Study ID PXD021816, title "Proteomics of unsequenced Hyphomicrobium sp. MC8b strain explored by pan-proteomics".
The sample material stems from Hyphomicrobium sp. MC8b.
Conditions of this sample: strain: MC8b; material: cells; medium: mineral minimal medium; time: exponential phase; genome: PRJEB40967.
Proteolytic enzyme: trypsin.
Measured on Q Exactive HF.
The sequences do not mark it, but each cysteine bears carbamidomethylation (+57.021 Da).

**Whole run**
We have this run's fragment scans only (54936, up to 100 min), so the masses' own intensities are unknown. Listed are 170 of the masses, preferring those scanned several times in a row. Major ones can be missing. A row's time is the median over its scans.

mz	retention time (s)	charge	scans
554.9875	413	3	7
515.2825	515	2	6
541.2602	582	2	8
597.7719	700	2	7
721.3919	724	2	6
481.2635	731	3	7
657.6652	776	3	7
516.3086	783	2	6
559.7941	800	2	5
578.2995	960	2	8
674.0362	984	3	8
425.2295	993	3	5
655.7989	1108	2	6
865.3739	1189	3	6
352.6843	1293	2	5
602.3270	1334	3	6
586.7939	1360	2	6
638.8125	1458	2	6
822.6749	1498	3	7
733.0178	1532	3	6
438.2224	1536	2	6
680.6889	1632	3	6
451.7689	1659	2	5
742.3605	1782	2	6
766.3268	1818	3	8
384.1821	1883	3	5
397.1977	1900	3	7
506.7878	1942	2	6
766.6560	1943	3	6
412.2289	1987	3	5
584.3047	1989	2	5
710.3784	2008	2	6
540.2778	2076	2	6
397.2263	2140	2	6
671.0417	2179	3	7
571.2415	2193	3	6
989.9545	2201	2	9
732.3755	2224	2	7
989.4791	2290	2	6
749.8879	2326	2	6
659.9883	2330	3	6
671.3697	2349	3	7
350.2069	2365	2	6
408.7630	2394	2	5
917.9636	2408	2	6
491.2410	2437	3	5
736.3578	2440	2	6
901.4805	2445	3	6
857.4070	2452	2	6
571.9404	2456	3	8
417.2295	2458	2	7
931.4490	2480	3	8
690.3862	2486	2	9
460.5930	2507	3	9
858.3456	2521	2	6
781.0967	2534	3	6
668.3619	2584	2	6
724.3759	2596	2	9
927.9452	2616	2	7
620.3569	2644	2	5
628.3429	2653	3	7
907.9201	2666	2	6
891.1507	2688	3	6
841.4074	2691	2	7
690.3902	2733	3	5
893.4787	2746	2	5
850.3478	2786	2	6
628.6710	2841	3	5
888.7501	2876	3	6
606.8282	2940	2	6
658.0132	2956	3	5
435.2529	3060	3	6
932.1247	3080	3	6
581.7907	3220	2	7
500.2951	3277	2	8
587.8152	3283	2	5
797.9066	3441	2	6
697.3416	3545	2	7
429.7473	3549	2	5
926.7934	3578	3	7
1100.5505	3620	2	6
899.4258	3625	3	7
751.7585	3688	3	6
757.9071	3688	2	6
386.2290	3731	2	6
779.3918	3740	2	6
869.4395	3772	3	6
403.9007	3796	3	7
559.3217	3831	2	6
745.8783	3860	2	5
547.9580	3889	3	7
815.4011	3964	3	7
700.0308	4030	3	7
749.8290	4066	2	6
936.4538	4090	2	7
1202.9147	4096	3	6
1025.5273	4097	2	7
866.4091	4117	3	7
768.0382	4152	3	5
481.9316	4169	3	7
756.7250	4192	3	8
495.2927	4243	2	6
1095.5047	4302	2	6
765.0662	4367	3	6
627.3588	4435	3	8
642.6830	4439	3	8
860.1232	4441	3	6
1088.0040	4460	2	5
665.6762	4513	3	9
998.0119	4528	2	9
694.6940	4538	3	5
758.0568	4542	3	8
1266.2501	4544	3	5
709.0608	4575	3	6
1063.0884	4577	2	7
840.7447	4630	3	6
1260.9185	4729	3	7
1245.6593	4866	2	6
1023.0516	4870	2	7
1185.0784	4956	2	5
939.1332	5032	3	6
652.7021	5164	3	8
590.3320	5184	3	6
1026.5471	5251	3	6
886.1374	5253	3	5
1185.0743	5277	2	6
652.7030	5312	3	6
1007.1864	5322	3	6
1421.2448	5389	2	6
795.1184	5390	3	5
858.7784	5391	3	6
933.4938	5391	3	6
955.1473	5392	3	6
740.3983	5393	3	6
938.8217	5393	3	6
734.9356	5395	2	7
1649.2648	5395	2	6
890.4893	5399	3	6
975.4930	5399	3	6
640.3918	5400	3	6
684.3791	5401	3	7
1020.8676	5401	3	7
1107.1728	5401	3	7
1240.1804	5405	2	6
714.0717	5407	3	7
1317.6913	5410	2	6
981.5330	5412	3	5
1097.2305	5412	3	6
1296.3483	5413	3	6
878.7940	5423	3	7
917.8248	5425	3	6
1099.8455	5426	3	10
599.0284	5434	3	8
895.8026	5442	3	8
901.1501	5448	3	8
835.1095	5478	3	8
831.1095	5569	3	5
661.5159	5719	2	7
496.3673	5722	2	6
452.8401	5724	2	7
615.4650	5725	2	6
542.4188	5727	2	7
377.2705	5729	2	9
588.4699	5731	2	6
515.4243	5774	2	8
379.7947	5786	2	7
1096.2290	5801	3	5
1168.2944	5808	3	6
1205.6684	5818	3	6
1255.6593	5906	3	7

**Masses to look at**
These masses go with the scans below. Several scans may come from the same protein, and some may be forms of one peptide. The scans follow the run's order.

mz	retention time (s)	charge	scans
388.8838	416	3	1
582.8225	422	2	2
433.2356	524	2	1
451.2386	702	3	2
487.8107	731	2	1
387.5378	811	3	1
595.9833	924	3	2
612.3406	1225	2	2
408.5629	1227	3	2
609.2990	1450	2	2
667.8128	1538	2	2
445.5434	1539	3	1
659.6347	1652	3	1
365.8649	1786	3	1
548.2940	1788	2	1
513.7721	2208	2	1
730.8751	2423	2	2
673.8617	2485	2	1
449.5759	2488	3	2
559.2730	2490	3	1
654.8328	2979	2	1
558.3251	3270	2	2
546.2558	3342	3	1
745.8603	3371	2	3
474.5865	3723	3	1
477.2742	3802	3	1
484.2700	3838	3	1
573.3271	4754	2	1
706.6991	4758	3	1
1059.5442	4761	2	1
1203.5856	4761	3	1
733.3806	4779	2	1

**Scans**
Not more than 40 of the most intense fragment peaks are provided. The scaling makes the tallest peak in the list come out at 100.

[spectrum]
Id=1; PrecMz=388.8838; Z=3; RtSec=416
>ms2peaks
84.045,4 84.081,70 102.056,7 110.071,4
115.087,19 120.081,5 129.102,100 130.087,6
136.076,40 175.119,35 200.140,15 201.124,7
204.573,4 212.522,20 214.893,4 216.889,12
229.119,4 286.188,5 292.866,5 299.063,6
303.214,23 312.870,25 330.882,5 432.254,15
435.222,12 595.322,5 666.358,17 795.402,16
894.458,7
Peak assignments: immonium K-17 = 84.081; immonium Y = 136.076; y1 = 175.119; y2 = 303.214; a2 = 115.087; y5 = 666.358; y6 = 795.402; y3 = 432.254; y7 = 894.458; immonium E = 102.056; y2-17 = 286.188; y4 = 595.322; immonium E-18 = 84.045
Best match: AAKVEAYEKR
Certainty: 0.99
Source protein: Isoleucine--tRNA ligase (ileS, A0A1I7NLR8, Hyphomicrobium facile)

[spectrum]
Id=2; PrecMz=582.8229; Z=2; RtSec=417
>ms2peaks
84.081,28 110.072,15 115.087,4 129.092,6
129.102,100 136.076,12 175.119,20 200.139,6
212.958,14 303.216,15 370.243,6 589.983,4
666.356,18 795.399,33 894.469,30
The same neutral mass as scan 1, at another charge and at about the same time. The peaks in common include scan 1's y1, y2, y5, y6 and y7.
Peak assignments: y6 = 795.399; y7 = 894.469; immonium K-17 = 84.081; y1 = 175.119; y5 = 666.356; y2 = 303.216; immonium Y = 136.076; b4 = 370.243; internal-AK = 200.139; a2 = 115.087
Best match: AAKVEAYEKR
Certainty: 0.99
Source protein: Isoleucine--tRNA ligase (ileS, A0A1I7NLR8, Hyphomicrobium facile)

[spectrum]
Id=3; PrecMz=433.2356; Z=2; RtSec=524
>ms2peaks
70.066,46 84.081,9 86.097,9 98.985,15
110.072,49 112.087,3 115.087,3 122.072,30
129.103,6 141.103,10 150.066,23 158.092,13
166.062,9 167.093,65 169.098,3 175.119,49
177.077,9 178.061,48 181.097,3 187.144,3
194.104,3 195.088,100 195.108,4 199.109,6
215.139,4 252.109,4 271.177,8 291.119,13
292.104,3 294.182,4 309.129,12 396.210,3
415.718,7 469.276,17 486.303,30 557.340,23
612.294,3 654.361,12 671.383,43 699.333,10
Peak assignments: b2 = 195.088; a2 = 167.093; y1 = 175.119; immonium H = 110.072; immonium P = 70.066; y6 = 671.383; y4 = 486.303; y5 = 557.340; y4-17 = 469.276; b3-18 = 291.119; y1-17 = 158.092; b3 = 309.129; y6-17 = 654.361; internal-AP-28 = 141.103; immonium L/I = 86.097; b2-18 = 177.077; y2-17 = 271.177; internal-PT = 199.109; internal-HN = 252.109; internal-TL = 215.139; internal-PT-18 = 181.097; b3-17 = 292.104; internal-AP = 169.098; y7-17^2 = 396.210; internal-TL-28 = 187.144; immonium R-17 = 112.087
Best match: GHNAPTLR
Certainty: 0.99
Source protein: Isoleucine--tRNA ligase (ileS, A0A1I7NLR8, Hyphomicrobium facile)

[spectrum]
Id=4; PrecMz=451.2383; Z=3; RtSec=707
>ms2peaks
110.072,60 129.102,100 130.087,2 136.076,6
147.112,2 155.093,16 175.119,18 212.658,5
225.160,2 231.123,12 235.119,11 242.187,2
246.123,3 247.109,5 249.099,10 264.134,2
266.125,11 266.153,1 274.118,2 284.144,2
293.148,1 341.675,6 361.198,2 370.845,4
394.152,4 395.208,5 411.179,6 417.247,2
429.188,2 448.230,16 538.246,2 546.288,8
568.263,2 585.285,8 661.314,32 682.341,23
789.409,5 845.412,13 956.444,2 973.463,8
Peak assignments: immonium H = 110.072; y5 = 682.341; y1 = 175.119; y3 = 448.230; y6 = 845.412; internal-HQ = 266.125; internal-PH = 235.119; y4 = 585.285; y7 = 973.463; immonium Y = 136.076; y5^2 = 341.675; internal-HSW = 411.179; y8^3 = 370.845; internal-SW-28 = 246.123; internal-HQY = 429.188; b2-17 = 225.160; y2 = 361.198; b2 = 242.187; y4-17 = 568.263; internal-SW = 274.118; y4-18^2 = 284.144; y7-17 = 956.444; y4^2 = 293.148
Best match: LKHQYPHSWR
Certainty: 0.99
Source protein: Isoleucine--tRNA ligase (ileS, A0A1I7NLR8, Hyphomicrobium facile)

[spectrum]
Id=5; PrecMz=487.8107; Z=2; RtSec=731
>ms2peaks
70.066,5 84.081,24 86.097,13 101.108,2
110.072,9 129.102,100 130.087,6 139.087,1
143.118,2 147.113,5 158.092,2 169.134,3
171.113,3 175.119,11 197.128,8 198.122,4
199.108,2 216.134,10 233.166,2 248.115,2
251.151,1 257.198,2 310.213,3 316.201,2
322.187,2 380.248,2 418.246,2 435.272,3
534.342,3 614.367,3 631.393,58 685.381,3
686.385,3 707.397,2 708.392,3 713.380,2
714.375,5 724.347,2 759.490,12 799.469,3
Peak assignments: y5 = 631.393; immonium K-17 = 84.081; immonium L/I = 86.097; y6 = 759.490; y1 = 175.119; b2 = 216.134; internal-PV = 197.128; immonium P = 70.066; b2-18 = 198.122; internal-PV-28 = 169.134; internal-PVI = 310.213; y3 = 435.272; y4 = 534.342; y5-17 = 614.367; y3-17 = 418.246; internal-KK = 257.198; y2 = 322.187; b2-17 = 199.108; y1-17 = 158.092; y6^2 = 380.248; y5^2 = 316.201; immonium K = 101.108
Best match: SKKPVIFR
Certainty: 0.98
Source protein: Isoleucine--tRNA ligase (ileS, A0A1I7NLR8, Hyphomicrobium facile)

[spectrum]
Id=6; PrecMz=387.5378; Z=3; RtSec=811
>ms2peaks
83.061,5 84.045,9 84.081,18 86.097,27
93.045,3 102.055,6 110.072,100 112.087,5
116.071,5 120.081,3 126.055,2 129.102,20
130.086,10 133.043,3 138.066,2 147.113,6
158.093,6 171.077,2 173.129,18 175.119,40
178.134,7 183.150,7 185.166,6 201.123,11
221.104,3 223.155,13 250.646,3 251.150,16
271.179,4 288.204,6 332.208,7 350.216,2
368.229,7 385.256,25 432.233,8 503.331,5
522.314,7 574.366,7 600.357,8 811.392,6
Peak assignments: immonium H = 110.072; y1 = 175.119; immonium L/I = 86.097; y3 = 385.256; b2 = 251.150; a2 = 223.155; immonium E-18 = 84.045; b3-18 = 332.208; y4 = 522.314; y3-17 = 368.229; y2 = 288.204; immonium E = 102.055; y6 = 811.392; y1-17 = 158.093; immonium R-17 = 112.087; y2-17 = 271.179; immonium C(cam) = 133.043; b3 = 350.216
Best match: HLVCEHPLR
Certainty: 0.99
Source protein: Isoleucine--tRNA ligase (ileS, A0A1I7NLR8, Hyphomicrobium facile)

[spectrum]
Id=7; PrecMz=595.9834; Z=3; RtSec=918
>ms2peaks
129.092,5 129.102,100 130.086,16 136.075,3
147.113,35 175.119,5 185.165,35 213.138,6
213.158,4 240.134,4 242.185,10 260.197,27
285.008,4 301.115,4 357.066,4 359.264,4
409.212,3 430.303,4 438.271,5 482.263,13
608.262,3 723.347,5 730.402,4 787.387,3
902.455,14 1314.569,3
Peak assignments: y1-18 = 129.102; a2 = 185.165; y1 = 147.113; y2 = 260.197; y1-17 = 130.086; y9 = 902.455; y2-18 = 242.185; y14^2 = 723.347; b2 = 213.158; y4 = 430.303; y7 = 730.402; internal-ENG = 301.115; y3 = 359.264; y15^2 = 787.387
Best match: VLKENGDKGDANDAVIK
Certainty: 0.99
Source protein: Isoleucine--tRNA ligase (ileS, A0A1I7NLR8, Hyphomicrobium facile)

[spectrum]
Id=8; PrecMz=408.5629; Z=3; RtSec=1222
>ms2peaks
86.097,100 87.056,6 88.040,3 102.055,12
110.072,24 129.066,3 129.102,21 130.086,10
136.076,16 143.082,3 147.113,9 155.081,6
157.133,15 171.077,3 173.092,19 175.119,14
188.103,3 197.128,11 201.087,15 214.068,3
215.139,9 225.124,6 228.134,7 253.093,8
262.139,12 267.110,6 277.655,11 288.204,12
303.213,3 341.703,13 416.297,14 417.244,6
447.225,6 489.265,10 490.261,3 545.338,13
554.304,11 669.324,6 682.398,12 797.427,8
Peak assignments: immonium L/I = 86.097; immonium H = 110.072; y1-18 = 129.102; internal-AE-28 = 173.092; internal-AE = 201.087; a2 = 157.133; y3 = 416.297; y4 = 545.338; y5^2 = 341.703; y5 = 682.398; immonium E = 102.055; y1-17 = 130.086; y1 = 147.113; internal-DH = 253.093; y6 = 797.427; internal-HE = 267.110; immonium D = 88.040; y2 = 303.213
Best match: LAELDHEIRK
Certainty: 0.99
Source protein: Isoleucine--tRNA ligase (ileS, A0A1I7NLR8, Hyphomicrobium facile)

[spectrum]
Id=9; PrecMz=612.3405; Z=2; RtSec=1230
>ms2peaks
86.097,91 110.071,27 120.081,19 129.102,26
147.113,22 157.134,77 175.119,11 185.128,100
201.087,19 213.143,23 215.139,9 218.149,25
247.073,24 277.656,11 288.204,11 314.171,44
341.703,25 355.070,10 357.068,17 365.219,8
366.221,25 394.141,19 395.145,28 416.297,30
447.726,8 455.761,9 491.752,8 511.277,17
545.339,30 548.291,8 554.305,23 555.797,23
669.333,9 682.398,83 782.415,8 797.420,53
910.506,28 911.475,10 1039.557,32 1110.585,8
Same neutral mass as scan 8, in a different charge state and at about the same time. The peaks in common include scan 8's y1, y3, y4, y5, y5^2 and y6.
Peak assignments: b2 = 185.128; immonium L/I = 86.097; y5 = 682.398; a2 = 157.134; y6 = 797.420; b3 = 314.171; y8 = 1039.557; y4 = 545.339; y3 = 416.297; y7 = 910.506; immonium H = 110.071; y1-18 = 129.102; y5^2 = 341.703; y9^2 = 555.797; y1 = 147.113; internal-AE = 201.087; y8-18^2 = 511.277; y7^2 = 455.761; y9 = 1110.585
Best match: LAELDHEIRK
Certainty: 0.99
Source protein: Isoleucine--tRNA ligase (ileS, A0A1I7NLR8, Hyphomicrobium facile)

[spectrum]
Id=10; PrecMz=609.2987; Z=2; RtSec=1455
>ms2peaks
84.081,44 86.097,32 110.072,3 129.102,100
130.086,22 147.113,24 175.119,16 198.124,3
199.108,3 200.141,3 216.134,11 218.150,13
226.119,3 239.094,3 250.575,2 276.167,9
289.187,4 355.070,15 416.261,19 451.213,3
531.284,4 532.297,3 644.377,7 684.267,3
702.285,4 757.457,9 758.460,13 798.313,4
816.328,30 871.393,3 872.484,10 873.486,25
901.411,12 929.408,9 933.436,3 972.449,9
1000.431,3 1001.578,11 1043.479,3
Peak assignments: y1-18 = 129.102; immonium K-17 = 84.081; immonium L/I = 86.097; b6 = 816.328; y1 = 147.113; y1-17 = 130.086; y2 = 218.150; a7 = 901.411; b7 = 929.408; b6-18 = 798.313; b5 = 702.285; y3 = 289.187; y2-18 = 200.141; b5-18 = 684.267
Best match: EWRDDNLAAK
Certainty: 0.95
Source protein: Isoleucine--tRNA ligase (ileS, A0A1I7NLR8, Hyphomicrobium facile)
Probable second peptide in the scan: SKKDLIDAVAR (2+), giving y1 = 175.119; b2 = 216.134; y4 = 416.261; y6 = 644.377; y7 = 757.457; y8 = 872.484

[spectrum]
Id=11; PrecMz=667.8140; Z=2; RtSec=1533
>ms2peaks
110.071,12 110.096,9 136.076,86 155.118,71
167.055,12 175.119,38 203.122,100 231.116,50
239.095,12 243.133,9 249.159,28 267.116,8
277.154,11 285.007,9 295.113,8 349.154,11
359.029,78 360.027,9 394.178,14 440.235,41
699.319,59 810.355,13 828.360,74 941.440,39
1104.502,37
Peak assignments: a2 = 203.122; immonium Y = 136.076; y7 = 828.360; y6 = 699.319; b2 = 231.116; y3 = 440.235; y8 = 941.440; y1 = 175.119; y9 = 1104.502; internal-YL-28 = 249.159; b3 = 394.178; y7-18 = 810.355; immonium H = 110.071; internal-YL = 277.154; internal-LE = 243.133; internal-MY-28 = 267.116; internal-MY = 295.113
Best match: VMYLEGSDQHR
Certainty: 0.99
Source protein: Isoleucine--tRNA ligase (ileS, A0A1I7NLR8, Hyphomicrobium facile)

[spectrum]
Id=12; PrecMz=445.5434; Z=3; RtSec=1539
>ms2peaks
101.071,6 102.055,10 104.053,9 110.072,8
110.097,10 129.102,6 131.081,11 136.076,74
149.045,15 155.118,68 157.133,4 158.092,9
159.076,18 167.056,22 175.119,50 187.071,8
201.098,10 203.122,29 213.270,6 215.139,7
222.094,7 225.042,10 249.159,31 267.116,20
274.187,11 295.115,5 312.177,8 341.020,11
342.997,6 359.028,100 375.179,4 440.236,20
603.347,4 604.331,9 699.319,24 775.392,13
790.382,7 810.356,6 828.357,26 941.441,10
Same neutral mass as scan 11, in a different charge state and at about the same time. Shared peaks include that scan's y1, y3, y6, y7 and y8.
Peak assignments: immonium Y = 136.076; y1 = 175.119; a2 = 203.122; y7 = 828.357; y6 = 699.319; y3 = 440.236; y8 = 941.441; immonium E = 102.055; immonium M = 104.053; y1-17 = 158.092; immonium H = 110.072; y2 = 312.177; y7-18 = 810.356; immonium Q = 101.071
Best match: VMYLEGSDQHR
Certainty: 0.99
Source protein: Isoleucine--tRNA ligase (ileS, A0A1I7NLR8, Hyphomicrobium facile)

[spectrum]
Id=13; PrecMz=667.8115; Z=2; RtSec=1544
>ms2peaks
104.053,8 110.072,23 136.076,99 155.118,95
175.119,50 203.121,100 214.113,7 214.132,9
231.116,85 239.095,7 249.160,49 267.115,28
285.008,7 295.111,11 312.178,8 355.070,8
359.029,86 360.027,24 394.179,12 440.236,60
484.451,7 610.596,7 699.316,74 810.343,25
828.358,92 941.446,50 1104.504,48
The same neutral mass as scan 12, at another charge and at about the same time. Shared peaks include that scan's y1, y2, y3, y6, y7 and y8.
Peak assignments: a2 = 203.121; immonium Y = 136.076; y7 = 828.358; b2 = 231.116; y6 = 699.316; y3 = 440.236; y8 = 941.446; y1 = 175.119; y9 = 1104.504; internal-MY-28 = 267.115; y7-18 = 810.343; immonium H = 110.072; b3 = 394.179; internal-MY = 295.111; y2 = 312.178; immonium M = 104.053
Best match: VMYLEGSDQHR
Certainty: 0.99
Source protein: Isoleucine--tRNA ligase (ileS, A0A1I7NLR8, Hyphomicrobium facile)

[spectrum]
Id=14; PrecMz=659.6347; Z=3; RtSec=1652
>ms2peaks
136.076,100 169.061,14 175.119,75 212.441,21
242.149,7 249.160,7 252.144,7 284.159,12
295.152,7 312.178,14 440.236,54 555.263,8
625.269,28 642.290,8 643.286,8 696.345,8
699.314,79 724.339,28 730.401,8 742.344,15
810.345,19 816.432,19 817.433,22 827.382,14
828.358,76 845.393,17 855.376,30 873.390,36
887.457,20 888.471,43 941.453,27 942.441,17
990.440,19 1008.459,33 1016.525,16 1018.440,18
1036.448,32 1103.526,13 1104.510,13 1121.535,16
Peak assignments: nothing assigned
Best match: no reliable match

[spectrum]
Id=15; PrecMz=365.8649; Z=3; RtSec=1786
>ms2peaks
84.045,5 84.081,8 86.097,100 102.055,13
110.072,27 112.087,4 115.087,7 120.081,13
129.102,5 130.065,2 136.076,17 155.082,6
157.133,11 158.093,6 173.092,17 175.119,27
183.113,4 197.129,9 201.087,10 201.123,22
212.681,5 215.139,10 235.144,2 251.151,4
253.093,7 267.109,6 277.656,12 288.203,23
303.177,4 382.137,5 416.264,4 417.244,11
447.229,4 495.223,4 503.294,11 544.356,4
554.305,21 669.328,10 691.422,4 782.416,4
Against scan 9, the neutral mass is about 128.09 Da lighter. Shifted by that mass, divided by the ion's charge: scan 9's y3 to 288.203 (y2 here), y4 to 417.244 (y3 here), y5 to 554.305 (y4 here), y5^2 to 277.656 (y4^2 here), y6 to 669.328 (y5 here).
Peak assignments: immonium L/I = 86.097; immonium H = 110.072; y1 = 175.119; y2 = 288.203; y4 = 554.305; internal-AE-28 = 173.092; immonium E = 102.055; y4^2 = 277.656; y3 = 417.244; a2 = 157.133; internal-AE = 201.087; y5 = 669.328; internal-DH = 253.093; y1-17 = 158.093; internal-HE = 267.109; internal-DHE = 382.137; immonium E-18 = 84.045; y7-18^2 = 447.229; y6 = 782.416; internal-ELDH = 495.223; immonium R-17 = 112.087
Best match: LAELDHEIR
Certainty: 0.99
Source protein: Isoleucine--tRNA ligase (ileS, A0A1I7NLR8, Hyphomicrobium facile)

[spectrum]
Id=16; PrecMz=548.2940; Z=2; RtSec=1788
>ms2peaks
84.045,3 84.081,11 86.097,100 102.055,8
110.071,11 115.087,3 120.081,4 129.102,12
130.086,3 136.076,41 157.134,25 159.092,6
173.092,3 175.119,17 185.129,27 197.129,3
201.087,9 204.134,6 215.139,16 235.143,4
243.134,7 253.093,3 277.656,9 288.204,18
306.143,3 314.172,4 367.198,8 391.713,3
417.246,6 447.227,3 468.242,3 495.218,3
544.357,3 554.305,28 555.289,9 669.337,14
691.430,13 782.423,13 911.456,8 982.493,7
The same neutral mass as scan 15, at another charge and at about the same time. Shared peaks include that scan's y1, y2, y3, y4, y4^2, y5 and y6.
Peak assignments: immonium L/I = 86.097; y4 = 554.305; b2 = 185.129; a2 = 157.134; y2 = 288.204; y1 = 175.119; internal-EL-28 = 215.139; y5 = 669.337; y6 = 782.423; immonium H = 110.071; y4^2 = 277.656; internal-AE = 201.087; immonium E = 102.055; y7 = 911.456; internal-EL = 243.134; y8 = 982.493; y3 = 417.246; b3 = 314.172; internal-AE-28 = 173.092; immonium E-18 = 84.045; internal-ELDH = 495.218; y6^2 = 391.713; y7-18^2 = 447.227; internal-DH = 253.093
Best match: LAELDHEIR
Certainty: 0.99
Source protein: Isoleucine--tRNA ligase (ileS, A0A1I7NLR8, Hyphomicrobium facile)

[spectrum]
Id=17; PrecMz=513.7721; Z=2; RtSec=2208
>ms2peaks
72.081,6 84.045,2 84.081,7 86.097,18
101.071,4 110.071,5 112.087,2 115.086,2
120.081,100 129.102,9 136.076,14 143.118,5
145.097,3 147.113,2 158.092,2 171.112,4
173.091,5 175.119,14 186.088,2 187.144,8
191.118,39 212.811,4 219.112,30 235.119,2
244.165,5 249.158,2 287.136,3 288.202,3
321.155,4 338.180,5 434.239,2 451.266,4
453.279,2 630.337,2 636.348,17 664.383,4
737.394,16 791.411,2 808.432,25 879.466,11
Peak assignments: immonium F = 120.081; a2 = 191.118; b2 = 219.112; y7 = 808.432; immonium L/I = 86.097; y5 = 636.348; y6 = 737.394; immonium Y = 136.076; y1 = 175.119; y8 = 879.466; internal-AT = 173.091; y2 = 338.180; y2-17 = 321.155; y3 = 451.266; immonium Q = 101.071; internal-TGQ = 287.136; internal-AT-28 = 145.097; internal-GQ = 186.088; y3-17 = 434.239; immonium R-17 = 112.087; immonium Q-17 = 84.045; y7-17 = 791.411; y1-17 = 158.092
Best match: FAATGQLYR
Certainty: 0.99
Source protein: a variant or close relative of Isoleucine--tRNA ligase (ileS, A0A1I7NLR8, Hyphomicrobium facile)

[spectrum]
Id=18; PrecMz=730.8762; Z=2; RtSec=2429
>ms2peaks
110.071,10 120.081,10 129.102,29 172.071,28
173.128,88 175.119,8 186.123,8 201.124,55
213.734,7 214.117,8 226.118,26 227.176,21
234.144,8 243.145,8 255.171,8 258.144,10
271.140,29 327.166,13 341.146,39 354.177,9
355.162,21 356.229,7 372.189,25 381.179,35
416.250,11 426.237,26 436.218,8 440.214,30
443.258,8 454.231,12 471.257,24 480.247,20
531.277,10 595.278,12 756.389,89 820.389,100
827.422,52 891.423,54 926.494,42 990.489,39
Peak assignments: y7 = 820.389; a2 = 173.128; b2 = 201.124; y8 = 891.423; y9 = 990.489; internal-PQD = 341.146; y3 = 381.179; internal-PQDV = 440.214; y1-18 = 129.102; internal-GNV = 271.140; internal-GN = 172.071; internal-PQ = 226.118; b4 = 372.189; b5 = 471.257; b4-17 = 355.162; y4 = 480.247; b5-17 = 454.231; y5 = 595.278; b3 = 258.144; b4-18 = 354.177; internal-NV-28 = 186.123; a5 = 443.258; internal-NV = 214.117
Best match: SLGNVVAPQDVM[Dioxidation]AK
Certainty: 0.90
Source protein: Isoleucine--tRNA ligase (ileS, A0A1I7NLR8, Hyphomicrobium facile)

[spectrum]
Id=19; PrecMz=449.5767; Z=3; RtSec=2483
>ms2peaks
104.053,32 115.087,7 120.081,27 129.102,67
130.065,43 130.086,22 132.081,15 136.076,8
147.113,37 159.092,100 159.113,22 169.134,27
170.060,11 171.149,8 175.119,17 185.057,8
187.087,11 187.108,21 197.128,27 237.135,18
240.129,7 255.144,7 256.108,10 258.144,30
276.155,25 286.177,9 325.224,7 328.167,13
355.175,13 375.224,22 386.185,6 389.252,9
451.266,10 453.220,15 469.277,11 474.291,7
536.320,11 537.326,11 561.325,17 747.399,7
Peak assignments: immonium W = 159.092; y1-18 = 129.102; y1 = 147.113; immonium M = 104.053; y2-18 = 258.144; internal-PV = 197.128; internal-PV-28 = 169.134; y2 = 276.155; y3 = 375.224; y1-17 = 130.086; internal-SV-28 = 159.113; internal-SV = 187.108; y5 = 561.325; internal-PVM = 328.167; b5 = 469.277; b5-18 = 451.266; internal-SVV = 286.177; y4 = 474.291; b3-18 = 255.144; internal-KPV = 325.224; y6 = 747.399
Best match: GSKPVMWSVVEK
Certainty: 0.99
Source protein: Isoleucine--tRNA ligase (ileS, A0A1I7NLR8, Hyphomicrobium facile)

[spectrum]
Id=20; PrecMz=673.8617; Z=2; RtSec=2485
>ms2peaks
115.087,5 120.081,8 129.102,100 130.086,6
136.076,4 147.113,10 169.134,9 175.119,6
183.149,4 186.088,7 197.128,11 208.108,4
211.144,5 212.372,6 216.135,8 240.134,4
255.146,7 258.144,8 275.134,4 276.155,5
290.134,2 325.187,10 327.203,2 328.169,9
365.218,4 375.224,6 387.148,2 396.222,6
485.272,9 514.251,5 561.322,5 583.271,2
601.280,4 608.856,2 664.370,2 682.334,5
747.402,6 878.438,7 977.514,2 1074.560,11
The same neutral mass as scan 19, at another charge and at about the same time. Shared peaks include that scan's y1, y2, y3, y5 and y6.
Peak assignments: y1-18 = 129.102; y9 = 1074.560; y1 = 147.113; internal-PVM = 328.169; y2-18 = 258.144; y7 = 878.438; b3-18 = 255.146; y3 = 375.224; y6 = 747.402; y1-17 = 130.086; y2 = 276.155; y5 = 561.322; internal-PVMWS = 601.280; y8 = 977.514
Best match: GSKPVMWSVVEK
Certainty: 0.99
Source protein: Isoleucine--tRNA ligase (ileS, A0A1I7NLR8, Hyphomicrobium facile)

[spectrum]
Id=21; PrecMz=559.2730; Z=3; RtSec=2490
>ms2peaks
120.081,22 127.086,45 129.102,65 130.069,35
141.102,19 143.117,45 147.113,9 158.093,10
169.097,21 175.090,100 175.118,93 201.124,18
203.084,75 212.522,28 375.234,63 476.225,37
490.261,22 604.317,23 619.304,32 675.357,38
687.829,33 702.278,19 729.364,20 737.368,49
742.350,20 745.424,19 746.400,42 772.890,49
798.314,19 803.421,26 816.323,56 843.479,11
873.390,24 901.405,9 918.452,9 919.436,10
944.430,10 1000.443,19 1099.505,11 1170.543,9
Peak assignments: y1 = 175.118; b6 = 816.323; y6 = 746.400; y5 = 675.357; y3 = 476.225; y4 = 604.317; y6-17 = 729.364; b5 = 702.278; b6-18 = 798.314; b8 = 1000.443; y1-17 = 158.093
Best match: EWRDDNLAAKWDR at M+1
Certainty: 0.99
Source protein: Isoleucine--tRNA ligase (ileS, A0A1I7NLR8, Hyphomicrobium facile)

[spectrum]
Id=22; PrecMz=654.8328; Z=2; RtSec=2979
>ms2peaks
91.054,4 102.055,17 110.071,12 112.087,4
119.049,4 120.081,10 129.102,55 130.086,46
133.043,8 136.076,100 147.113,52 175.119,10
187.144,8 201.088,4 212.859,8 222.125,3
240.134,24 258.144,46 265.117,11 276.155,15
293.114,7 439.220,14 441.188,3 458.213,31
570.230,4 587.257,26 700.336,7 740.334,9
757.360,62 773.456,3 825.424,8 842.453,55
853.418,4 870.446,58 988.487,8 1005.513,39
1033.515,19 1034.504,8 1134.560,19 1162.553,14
Peak assignments: immonium Y = 136.076; b6 = 757.360; b7 = 870.446; a7 = 842.453; y1-18 = 129.102; y1 = 147.113; y2-18 = 258.144; y1-17 = 130.086; a8 = 1005.513; b3 = 458.213; b4 = 587.257; b8 = 1033.515; a9 = 1134.560; immonium E = 102.055; y2 = 276.155; b9 = 1162.553; y3 = 439.220; internal-YE-28 = 265.117; b6-17 = 740.334; internal-YE = 293.114; b5 = 700.336; immonium R-17 = 112.087; b7-17 = 853.418; b4-17 = 570.230; b3-17 = 441.188
Best match: RWDEIGLYEK
Certainty: 0.99
Source protein: Isoleucine--tRNA ligase (ileS, A0A1I7NLR8, Hyphomicrobium facile)

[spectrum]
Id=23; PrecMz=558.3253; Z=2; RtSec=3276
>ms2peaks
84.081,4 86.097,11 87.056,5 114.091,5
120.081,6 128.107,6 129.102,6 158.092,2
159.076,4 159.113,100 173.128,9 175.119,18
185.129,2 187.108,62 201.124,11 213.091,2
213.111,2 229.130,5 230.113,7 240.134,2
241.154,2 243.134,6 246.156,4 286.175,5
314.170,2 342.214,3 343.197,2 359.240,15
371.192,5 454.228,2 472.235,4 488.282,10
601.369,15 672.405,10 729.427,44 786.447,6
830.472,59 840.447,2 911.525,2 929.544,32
Peak assignments: a2 = 159.113; b2 = 187.108; y8 = 830.472; y7 = 729.427; y9 = 929.544; y1 = 175.119; y5 = 601.369; y3 = 359.240; internal-VT = 201.124; immonium L/I = 86.097; y6 = 672.405; y4 = 488.282; internal-VT-28 = 173.128; internal-TGA = 230.113; internal-LE = 243.134; b3 = 286.175; y2-17 = 229.130; internal-GALE = 371.192; y2 = 246.156; internal-TG = 159.076; y3-17 = 342.214; internal-ALE = 314.170; internal-TGAL = 343.197; internal-AL = 185.129; y1-17 = 158.092; y9-18 = 911.525
Best match: SVVTGALEIAR
Certainty: 0.99
Source protein: Isoleucine--tRNA ligase (ileS, A0A1I7NLR8, Hyphomicrobium facile)

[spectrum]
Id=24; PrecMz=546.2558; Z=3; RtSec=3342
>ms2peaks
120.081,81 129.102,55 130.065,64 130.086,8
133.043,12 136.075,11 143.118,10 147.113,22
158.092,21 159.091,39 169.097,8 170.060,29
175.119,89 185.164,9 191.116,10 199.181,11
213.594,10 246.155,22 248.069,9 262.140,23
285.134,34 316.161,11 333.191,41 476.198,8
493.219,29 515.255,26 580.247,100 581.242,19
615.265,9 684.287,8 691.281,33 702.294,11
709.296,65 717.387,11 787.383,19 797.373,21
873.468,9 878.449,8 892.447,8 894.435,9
Peak assignments: y5 = 580.247; y1 = 175.119; immonium F = 120.081; y6 = 709.296; y3 = 333.191; immonium W = 159.091; internal-FH = 285.134; y6-18 = 691.281; y4 = 493.219; b7-18 = 797.373; y1-17 = 158.092; immonium C(cam) = 133.043; b6 = 702.294; y3-17 = 316.161; internal-SC = 248.069; b5 = 615.265; b6-18 = 684.287; y4-17 = 476.198
Best match: GWFHSSLLESCGTR
Certainty: 0.99
Source protein: Isoleucine--tRNA ligase (ileS, A0A1I7NLR8, Hyphomicrobium facile)

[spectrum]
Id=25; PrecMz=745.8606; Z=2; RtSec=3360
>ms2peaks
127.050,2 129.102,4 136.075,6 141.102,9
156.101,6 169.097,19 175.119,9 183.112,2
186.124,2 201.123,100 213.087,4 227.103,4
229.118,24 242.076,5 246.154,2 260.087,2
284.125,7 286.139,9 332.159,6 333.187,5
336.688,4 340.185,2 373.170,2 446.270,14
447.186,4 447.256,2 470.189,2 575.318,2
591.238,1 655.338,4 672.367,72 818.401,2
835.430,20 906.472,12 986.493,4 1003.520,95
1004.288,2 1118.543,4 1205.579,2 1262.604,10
Peak assignments: nothing assigned
Best match: unassigned

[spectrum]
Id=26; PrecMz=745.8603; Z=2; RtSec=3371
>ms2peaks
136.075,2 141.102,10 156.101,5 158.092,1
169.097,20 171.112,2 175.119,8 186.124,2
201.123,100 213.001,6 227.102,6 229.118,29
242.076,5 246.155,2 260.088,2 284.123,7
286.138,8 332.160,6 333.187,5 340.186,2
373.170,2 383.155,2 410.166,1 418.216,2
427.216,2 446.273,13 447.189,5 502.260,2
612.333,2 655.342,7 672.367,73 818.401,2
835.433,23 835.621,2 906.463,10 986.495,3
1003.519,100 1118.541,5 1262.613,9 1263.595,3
Peak assignments: nothing assigned
Best match: no reliable match

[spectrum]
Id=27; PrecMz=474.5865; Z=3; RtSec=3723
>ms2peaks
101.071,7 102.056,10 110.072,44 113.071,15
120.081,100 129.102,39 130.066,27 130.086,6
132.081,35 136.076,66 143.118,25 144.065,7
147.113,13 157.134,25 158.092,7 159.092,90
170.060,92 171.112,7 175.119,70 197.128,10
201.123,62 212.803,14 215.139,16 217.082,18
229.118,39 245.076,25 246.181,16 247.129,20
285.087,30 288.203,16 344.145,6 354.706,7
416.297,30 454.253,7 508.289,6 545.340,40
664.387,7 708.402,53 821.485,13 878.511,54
Peak assignments: immonium W = 159.092; y1 = 175.119; immonium Y = 136.076; y7 = 878.511; y5 = 708.402; y4 = 545.340; y3 = 416.297; y2 = 288.203; y6 = 821.485; immonium E = 102.056; y5^2 = 354.706; y1-17 = 158.092
Best match: WDEIGLYEKLR
Certainty: 0.99
Source protein: Isoleucine--tRNA ligase (ileS, A0A1I7NLR8, Hyphomicrobium facile)

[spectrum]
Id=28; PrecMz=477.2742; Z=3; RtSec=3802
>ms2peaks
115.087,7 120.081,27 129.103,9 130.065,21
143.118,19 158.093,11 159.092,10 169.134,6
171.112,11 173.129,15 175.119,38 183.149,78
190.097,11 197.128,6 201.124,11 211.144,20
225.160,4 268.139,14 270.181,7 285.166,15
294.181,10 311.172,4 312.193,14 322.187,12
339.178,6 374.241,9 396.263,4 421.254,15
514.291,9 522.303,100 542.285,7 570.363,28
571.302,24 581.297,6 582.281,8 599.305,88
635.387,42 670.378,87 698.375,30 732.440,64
Peak assignments: y4 = 522.303; b5 = 599.305; a6 = 670.378; internal-PI-28 = 183.149; y6 = 732.440; y5 = 635.387; y1 = 175.119; b6 = 698.375; immonium F = 120.081; internal-PI = 211.144; internal-TV-28 = 173.129; y3 = 421.254; b2 = 285.166; b2-17 = 268.139; internal-PIT = 312.193; y2 = 322.187; internal-TV = 201.124; y1-17 = 158.093; immonium W = 159.092; internal-PIT-18 = 294.181; a4 = 514.291; b5-17 = 582.281; b4 = 542.285; internal-VP = 197.128; b3-17 = 339.178; internal-VP-28 = 169.134; b5-18 = 581.297
Best match: QRAWGVPITVFR
Certainty: 0.99
Source protein: Isoleucine--tRNA ligase (ileS, A0A1I7NLR8, Hyphomicrobium facile)

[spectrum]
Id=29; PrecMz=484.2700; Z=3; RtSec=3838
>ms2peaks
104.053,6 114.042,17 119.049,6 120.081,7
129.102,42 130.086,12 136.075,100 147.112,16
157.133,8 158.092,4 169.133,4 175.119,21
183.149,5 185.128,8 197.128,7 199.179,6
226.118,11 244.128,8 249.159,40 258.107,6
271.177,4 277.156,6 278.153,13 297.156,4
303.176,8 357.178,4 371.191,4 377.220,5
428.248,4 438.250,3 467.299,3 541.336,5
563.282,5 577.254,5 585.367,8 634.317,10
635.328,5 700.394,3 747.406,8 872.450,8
Peak assignments: immonium Y = 136.075; y1-18 = 129.102; a2 = 249.159; y1 = 147.112; y2 = 278.153; y1-17 = 130.086; y6 = 634.317; internal-LA-28 = 157.133; internal-DK = 244.128; y7 = 747.406; internal-LA = 185.128; b2 = 277.156; immonium M = 104.053; internal-AAD = 258.107; y3 = 377.220; y5 = 563.282; internal-AADV = 357.178; internal-LAAD = 371.191; internal-LADK = 428.248; y8^2 = 438.250
Best match: YILADKLAADVMK
Certainty: 0.99
Source protein: Isoleucine--tRNA ligase (ileS, A0A1I7NLR8, Hyphomicrobium facile)

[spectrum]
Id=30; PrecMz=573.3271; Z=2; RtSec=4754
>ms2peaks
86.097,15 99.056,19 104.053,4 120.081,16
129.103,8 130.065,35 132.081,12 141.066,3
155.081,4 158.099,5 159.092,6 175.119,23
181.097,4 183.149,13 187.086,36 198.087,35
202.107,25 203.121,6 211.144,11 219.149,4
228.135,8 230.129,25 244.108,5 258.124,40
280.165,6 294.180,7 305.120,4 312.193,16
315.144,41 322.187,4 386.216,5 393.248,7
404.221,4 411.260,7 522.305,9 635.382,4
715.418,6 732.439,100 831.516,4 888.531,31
Compared with scan 28, the neutral mass is about 284.16 Da lighter. Shared peaks include scan 28's y1, y2, y4, y5 and y6. Shifted by that mass: scan 28's b4 to 258.124 (b2 here), b5 to 315.144 (b3 here).
Peak assignments: y6 = 732.439; b3 = 315.144; b2 = 258.124; y8 = 888.531; a2 = 230.129; y1 = 175.119; immonium F = 120.081; internal-PIT = 312.193; immonium L/I = 86.097; internal-PI-28 = 183.149; internal-PI = 211.144; y4 = 522.305; internal-PIT-18 = 294.180; internal-VPIT = 411.260; y6-17 = 715.418; immonium W = 159.092; internal-WG = 244.108; y2 = 322.187; y5 = 635.382; y7 = 831.516
Best match: AWGVPITVFR
Certainty: 0.99
Source protein: Isoleucine--tRNA ligase (ileS, A0A1I7NLR8, Hyphomicrobium facile)

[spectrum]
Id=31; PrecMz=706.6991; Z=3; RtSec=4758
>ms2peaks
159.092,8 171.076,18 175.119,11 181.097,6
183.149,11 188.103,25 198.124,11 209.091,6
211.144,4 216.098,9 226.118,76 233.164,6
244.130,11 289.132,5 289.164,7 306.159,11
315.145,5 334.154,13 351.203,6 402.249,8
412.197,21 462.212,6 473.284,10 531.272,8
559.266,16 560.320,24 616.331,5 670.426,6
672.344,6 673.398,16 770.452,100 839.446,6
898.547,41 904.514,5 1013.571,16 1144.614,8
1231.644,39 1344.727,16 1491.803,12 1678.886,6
Peak assignments: y8 = 770.452; internal-PQ = 226.118; y9 = 898.547; y12 = 1231.644; a2 = 188.103; y6 = 560.320; internal-PQW = 412.197; y13 = 1344.727; internal-PQWF = 559.266; y10 = 1013.571; y7 = 673.398; internal-WF = 334.154; y14 = 1491.803; internal-PL-28 = 183.149; internal-WF-28 = 306.159; internal-DK = 244.130; internal-PQ-28 = 198.124; b2 = 216.098; immonium W = 159.092; y4 = 402.249; internal-QWF = 462.212; y15^2 = 839.446; internal-QW = 315.145; y12^2 = 616.331; internal-PL = 211.144
Best match: NTPQWFIAM[Oxidation]DKPLASGGRL
Certainty: 0.98
Source protein: Isoleucine--tRNA ligase (ileS, A0A1I7NLR8, Hyphomicrobium facile)

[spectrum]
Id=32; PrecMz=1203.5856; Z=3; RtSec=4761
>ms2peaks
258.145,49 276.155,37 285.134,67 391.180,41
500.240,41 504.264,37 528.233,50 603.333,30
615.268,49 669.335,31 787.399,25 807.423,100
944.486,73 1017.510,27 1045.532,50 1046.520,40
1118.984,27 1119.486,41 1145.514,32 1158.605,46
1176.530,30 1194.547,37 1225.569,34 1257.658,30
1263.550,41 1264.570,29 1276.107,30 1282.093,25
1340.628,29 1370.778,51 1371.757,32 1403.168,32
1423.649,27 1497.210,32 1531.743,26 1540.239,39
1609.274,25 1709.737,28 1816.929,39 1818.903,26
Peak assignments: y7 = 807.423; y8 = 944.486; internal-FH = 285.134; y9 = 1045.532; b4 = 528.233; y2-18 = 258.145; b5 = 615.268; y10 = 1158.605; b3 = 391.180; a4 = 500.240; y28^2 = 1540.239; y4 = 504.264; y2 = 276.155; y5 = 603.333; y28-17^2 = 1531.743
Best match: GWFHSSLLESCGTRGEAPYDVVLTHGFVLDEK at M+2
Certainty: 0.85
Other contenders: GWFHSSLLESCGTRGEAPYDIVVTHGFVLDEK at M+2 [0.05]
The evidence is split between these peptides.
Source protein: a variant or close relative of Isoleucine--tRNA ligase (ileS, A0A1I7NLR8, Hyphomicrobium facile)

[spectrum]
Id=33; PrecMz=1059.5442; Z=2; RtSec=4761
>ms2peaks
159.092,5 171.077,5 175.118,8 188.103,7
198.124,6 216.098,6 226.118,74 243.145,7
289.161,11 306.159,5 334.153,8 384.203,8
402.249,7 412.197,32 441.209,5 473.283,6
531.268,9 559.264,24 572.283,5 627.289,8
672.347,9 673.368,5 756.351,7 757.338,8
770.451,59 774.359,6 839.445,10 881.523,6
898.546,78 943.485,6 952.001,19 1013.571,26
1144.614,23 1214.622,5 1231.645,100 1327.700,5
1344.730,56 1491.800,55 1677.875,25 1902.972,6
The same neutral mass as scan 31, in a different charge state and at about the same time. Shared peaks include that scan's y4, y8, y9, y10, y12, y13, y14 and y15^2.
Peak assignments: y12 = 1231.645; y9 = 898.546; internal-PQ = 226.118; y8 = 770.451; y13 = 1344.730; y14 = 1491.800; internal-PQW = 412.197; y10 = 1013.571; y15 = 1677.875; internal-PQWF = 559.264; y17^2 = 952.001; y15^2 = 839.445; internal-PQWFI = 672.347; b5 = 627.289; internal-WF = 334.153; a2 = 188.103; b6-18 = 756.351; y4 = 402.249; b2 = 216.098; internal-PQ-28 = 198.124; b6 = 774.359; y17-17^2 = 943.485; y9-17 = 881.523; y17 = 1902.972; internal-WF-28 = 306.159; b4 = 441.209; y13-17 = 1327.700; y12-17 = 1214.622; immonium W = 159.092
Best match: NTPQWFIAM[Oxidation]DKPLASGGRL
Certainty: 0.99
Source protein: Isoleucine--tRNA ligase (ileS, A0A1I7NLR8, Hyphomicrobium facile)

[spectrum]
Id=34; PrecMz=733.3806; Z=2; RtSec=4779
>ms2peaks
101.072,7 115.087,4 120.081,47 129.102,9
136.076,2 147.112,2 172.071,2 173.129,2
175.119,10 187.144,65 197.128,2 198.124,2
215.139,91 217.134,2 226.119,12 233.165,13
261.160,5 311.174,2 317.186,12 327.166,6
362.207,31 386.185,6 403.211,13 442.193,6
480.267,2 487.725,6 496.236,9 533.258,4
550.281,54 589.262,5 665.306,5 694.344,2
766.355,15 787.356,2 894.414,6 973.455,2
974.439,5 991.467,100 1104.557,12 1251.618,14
Peak assignments: y8 = 991.467; b2 = 215.139; a2 = 187.144; y4 = 550.281; immonium F = 120.081; b3 = 362.207; y6 = 766.355; y10 = 1251.618; y3 = 403.211; internal-LF-28 = 233.165; internal-PQ = 226.119; y9 = 1104.557; y1 = 175.119; y8^2 = 496.236; immonium Q = 101.072; y3-17 = 386.185; y7 = 894.414; internal-PQTD = 442.193; internal-PQT = 327.166; y8-17^2 = 487.725; internal-LF = 261.160; y5 = 665.306; y8-17 = 974.439; internal-PQTDF = 589.262; y4-17 = 533.258; internal-PQ-28 = 198.124; y8-18 = 973.455; b2-18 = 197.128
Best match: TLFLPQTDFPMR
Certainty: 0.99
Source protein: a variant or close relative of Isoleucine--tRNA ligase (ileS, A0A1I7NLR8, Hyphomicrobium facile)

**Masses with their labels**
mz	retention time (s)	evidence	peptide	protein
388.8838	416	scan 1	AAKVEAYEKR	ileS
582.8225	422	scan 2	AAKVEAYEKR	ileS
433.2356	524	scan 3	GHNAPTLR	ileS
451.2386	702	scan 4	LKHQYPHSWR	ileS
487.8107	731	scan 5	SKKPVIFR	ileS
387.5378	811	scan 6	HLVCEHPLR	ileS
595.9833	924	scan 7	VLKENGDKGDANDAVIK	ileS
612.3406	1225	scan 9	LAELDHEIRK	ileS
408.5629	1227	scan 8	LAELDHEIRK	ileS
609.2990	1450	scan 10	EWRDDNLAAK	ileS
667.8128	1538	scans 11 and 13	VMYLEGSDQHR	ileS
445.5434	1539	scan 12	VMYLEGSDQHR	ileS
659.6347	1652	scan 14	not assigned	-
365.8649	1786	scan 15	LAELDHEIR	ileS
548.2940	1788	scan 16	LAELDHEIR	ileS
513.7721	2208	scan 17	FAATGQLYR	a variant or close relative of ileS
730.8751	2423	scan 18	SLGNVVAPQDVM[Dioxidation]AK	ileS
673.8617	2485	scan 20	GSKPVMWSVVEK	ileS
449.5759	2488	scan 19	GSKPVMWSVVEK	ileS
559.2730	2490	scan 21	EWRDDNLAAKWDR at M+1	ileS
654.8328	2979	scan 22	RWDEIGLYEK	ileS
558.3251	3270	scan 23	SVVTGALEIAR	ileS
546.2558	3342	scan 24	GWFHSSLLESCGTR	ileS
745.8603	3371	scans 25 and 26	not assigned	-
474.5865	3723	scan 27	WDEIGLYEKLR	ileS
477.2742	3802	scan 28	QRAWGVPITVFR	ileS
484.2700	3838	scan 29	YILADKLAADVMK	ileS
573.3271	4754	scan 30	AWGVPITVFR	ileS
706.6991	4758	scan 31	NTPQWFIAM[Oxidation]DKPLASGGRL	ileS
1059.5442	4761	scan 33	NTPQWFIAM[Oxidation]DKPLASGGRL	ileS
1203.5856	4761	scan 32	GWFHSSLLESCGTRGEAPYDVVLTHGFVLDEK at M+2	a variant or close relative of ileS
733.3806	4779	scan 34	TLFLPQTDFPMR	a variant or close relative of ileS

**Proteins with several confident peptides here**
- Scans 1, 2, 3, 4, 5, 6, 7, 8, 9, 10, 11, 12, 13, 15, 16, 17, 18, 19, 20, 21, 22, 23, 24, 27, 28, 29, 30, 31, 32, 33 and 34: 24 peptides of Isoleucine--tRNA ligase (ileS, A0A1I7NLR8, Hyphomicrobium facile) or of its close relatives.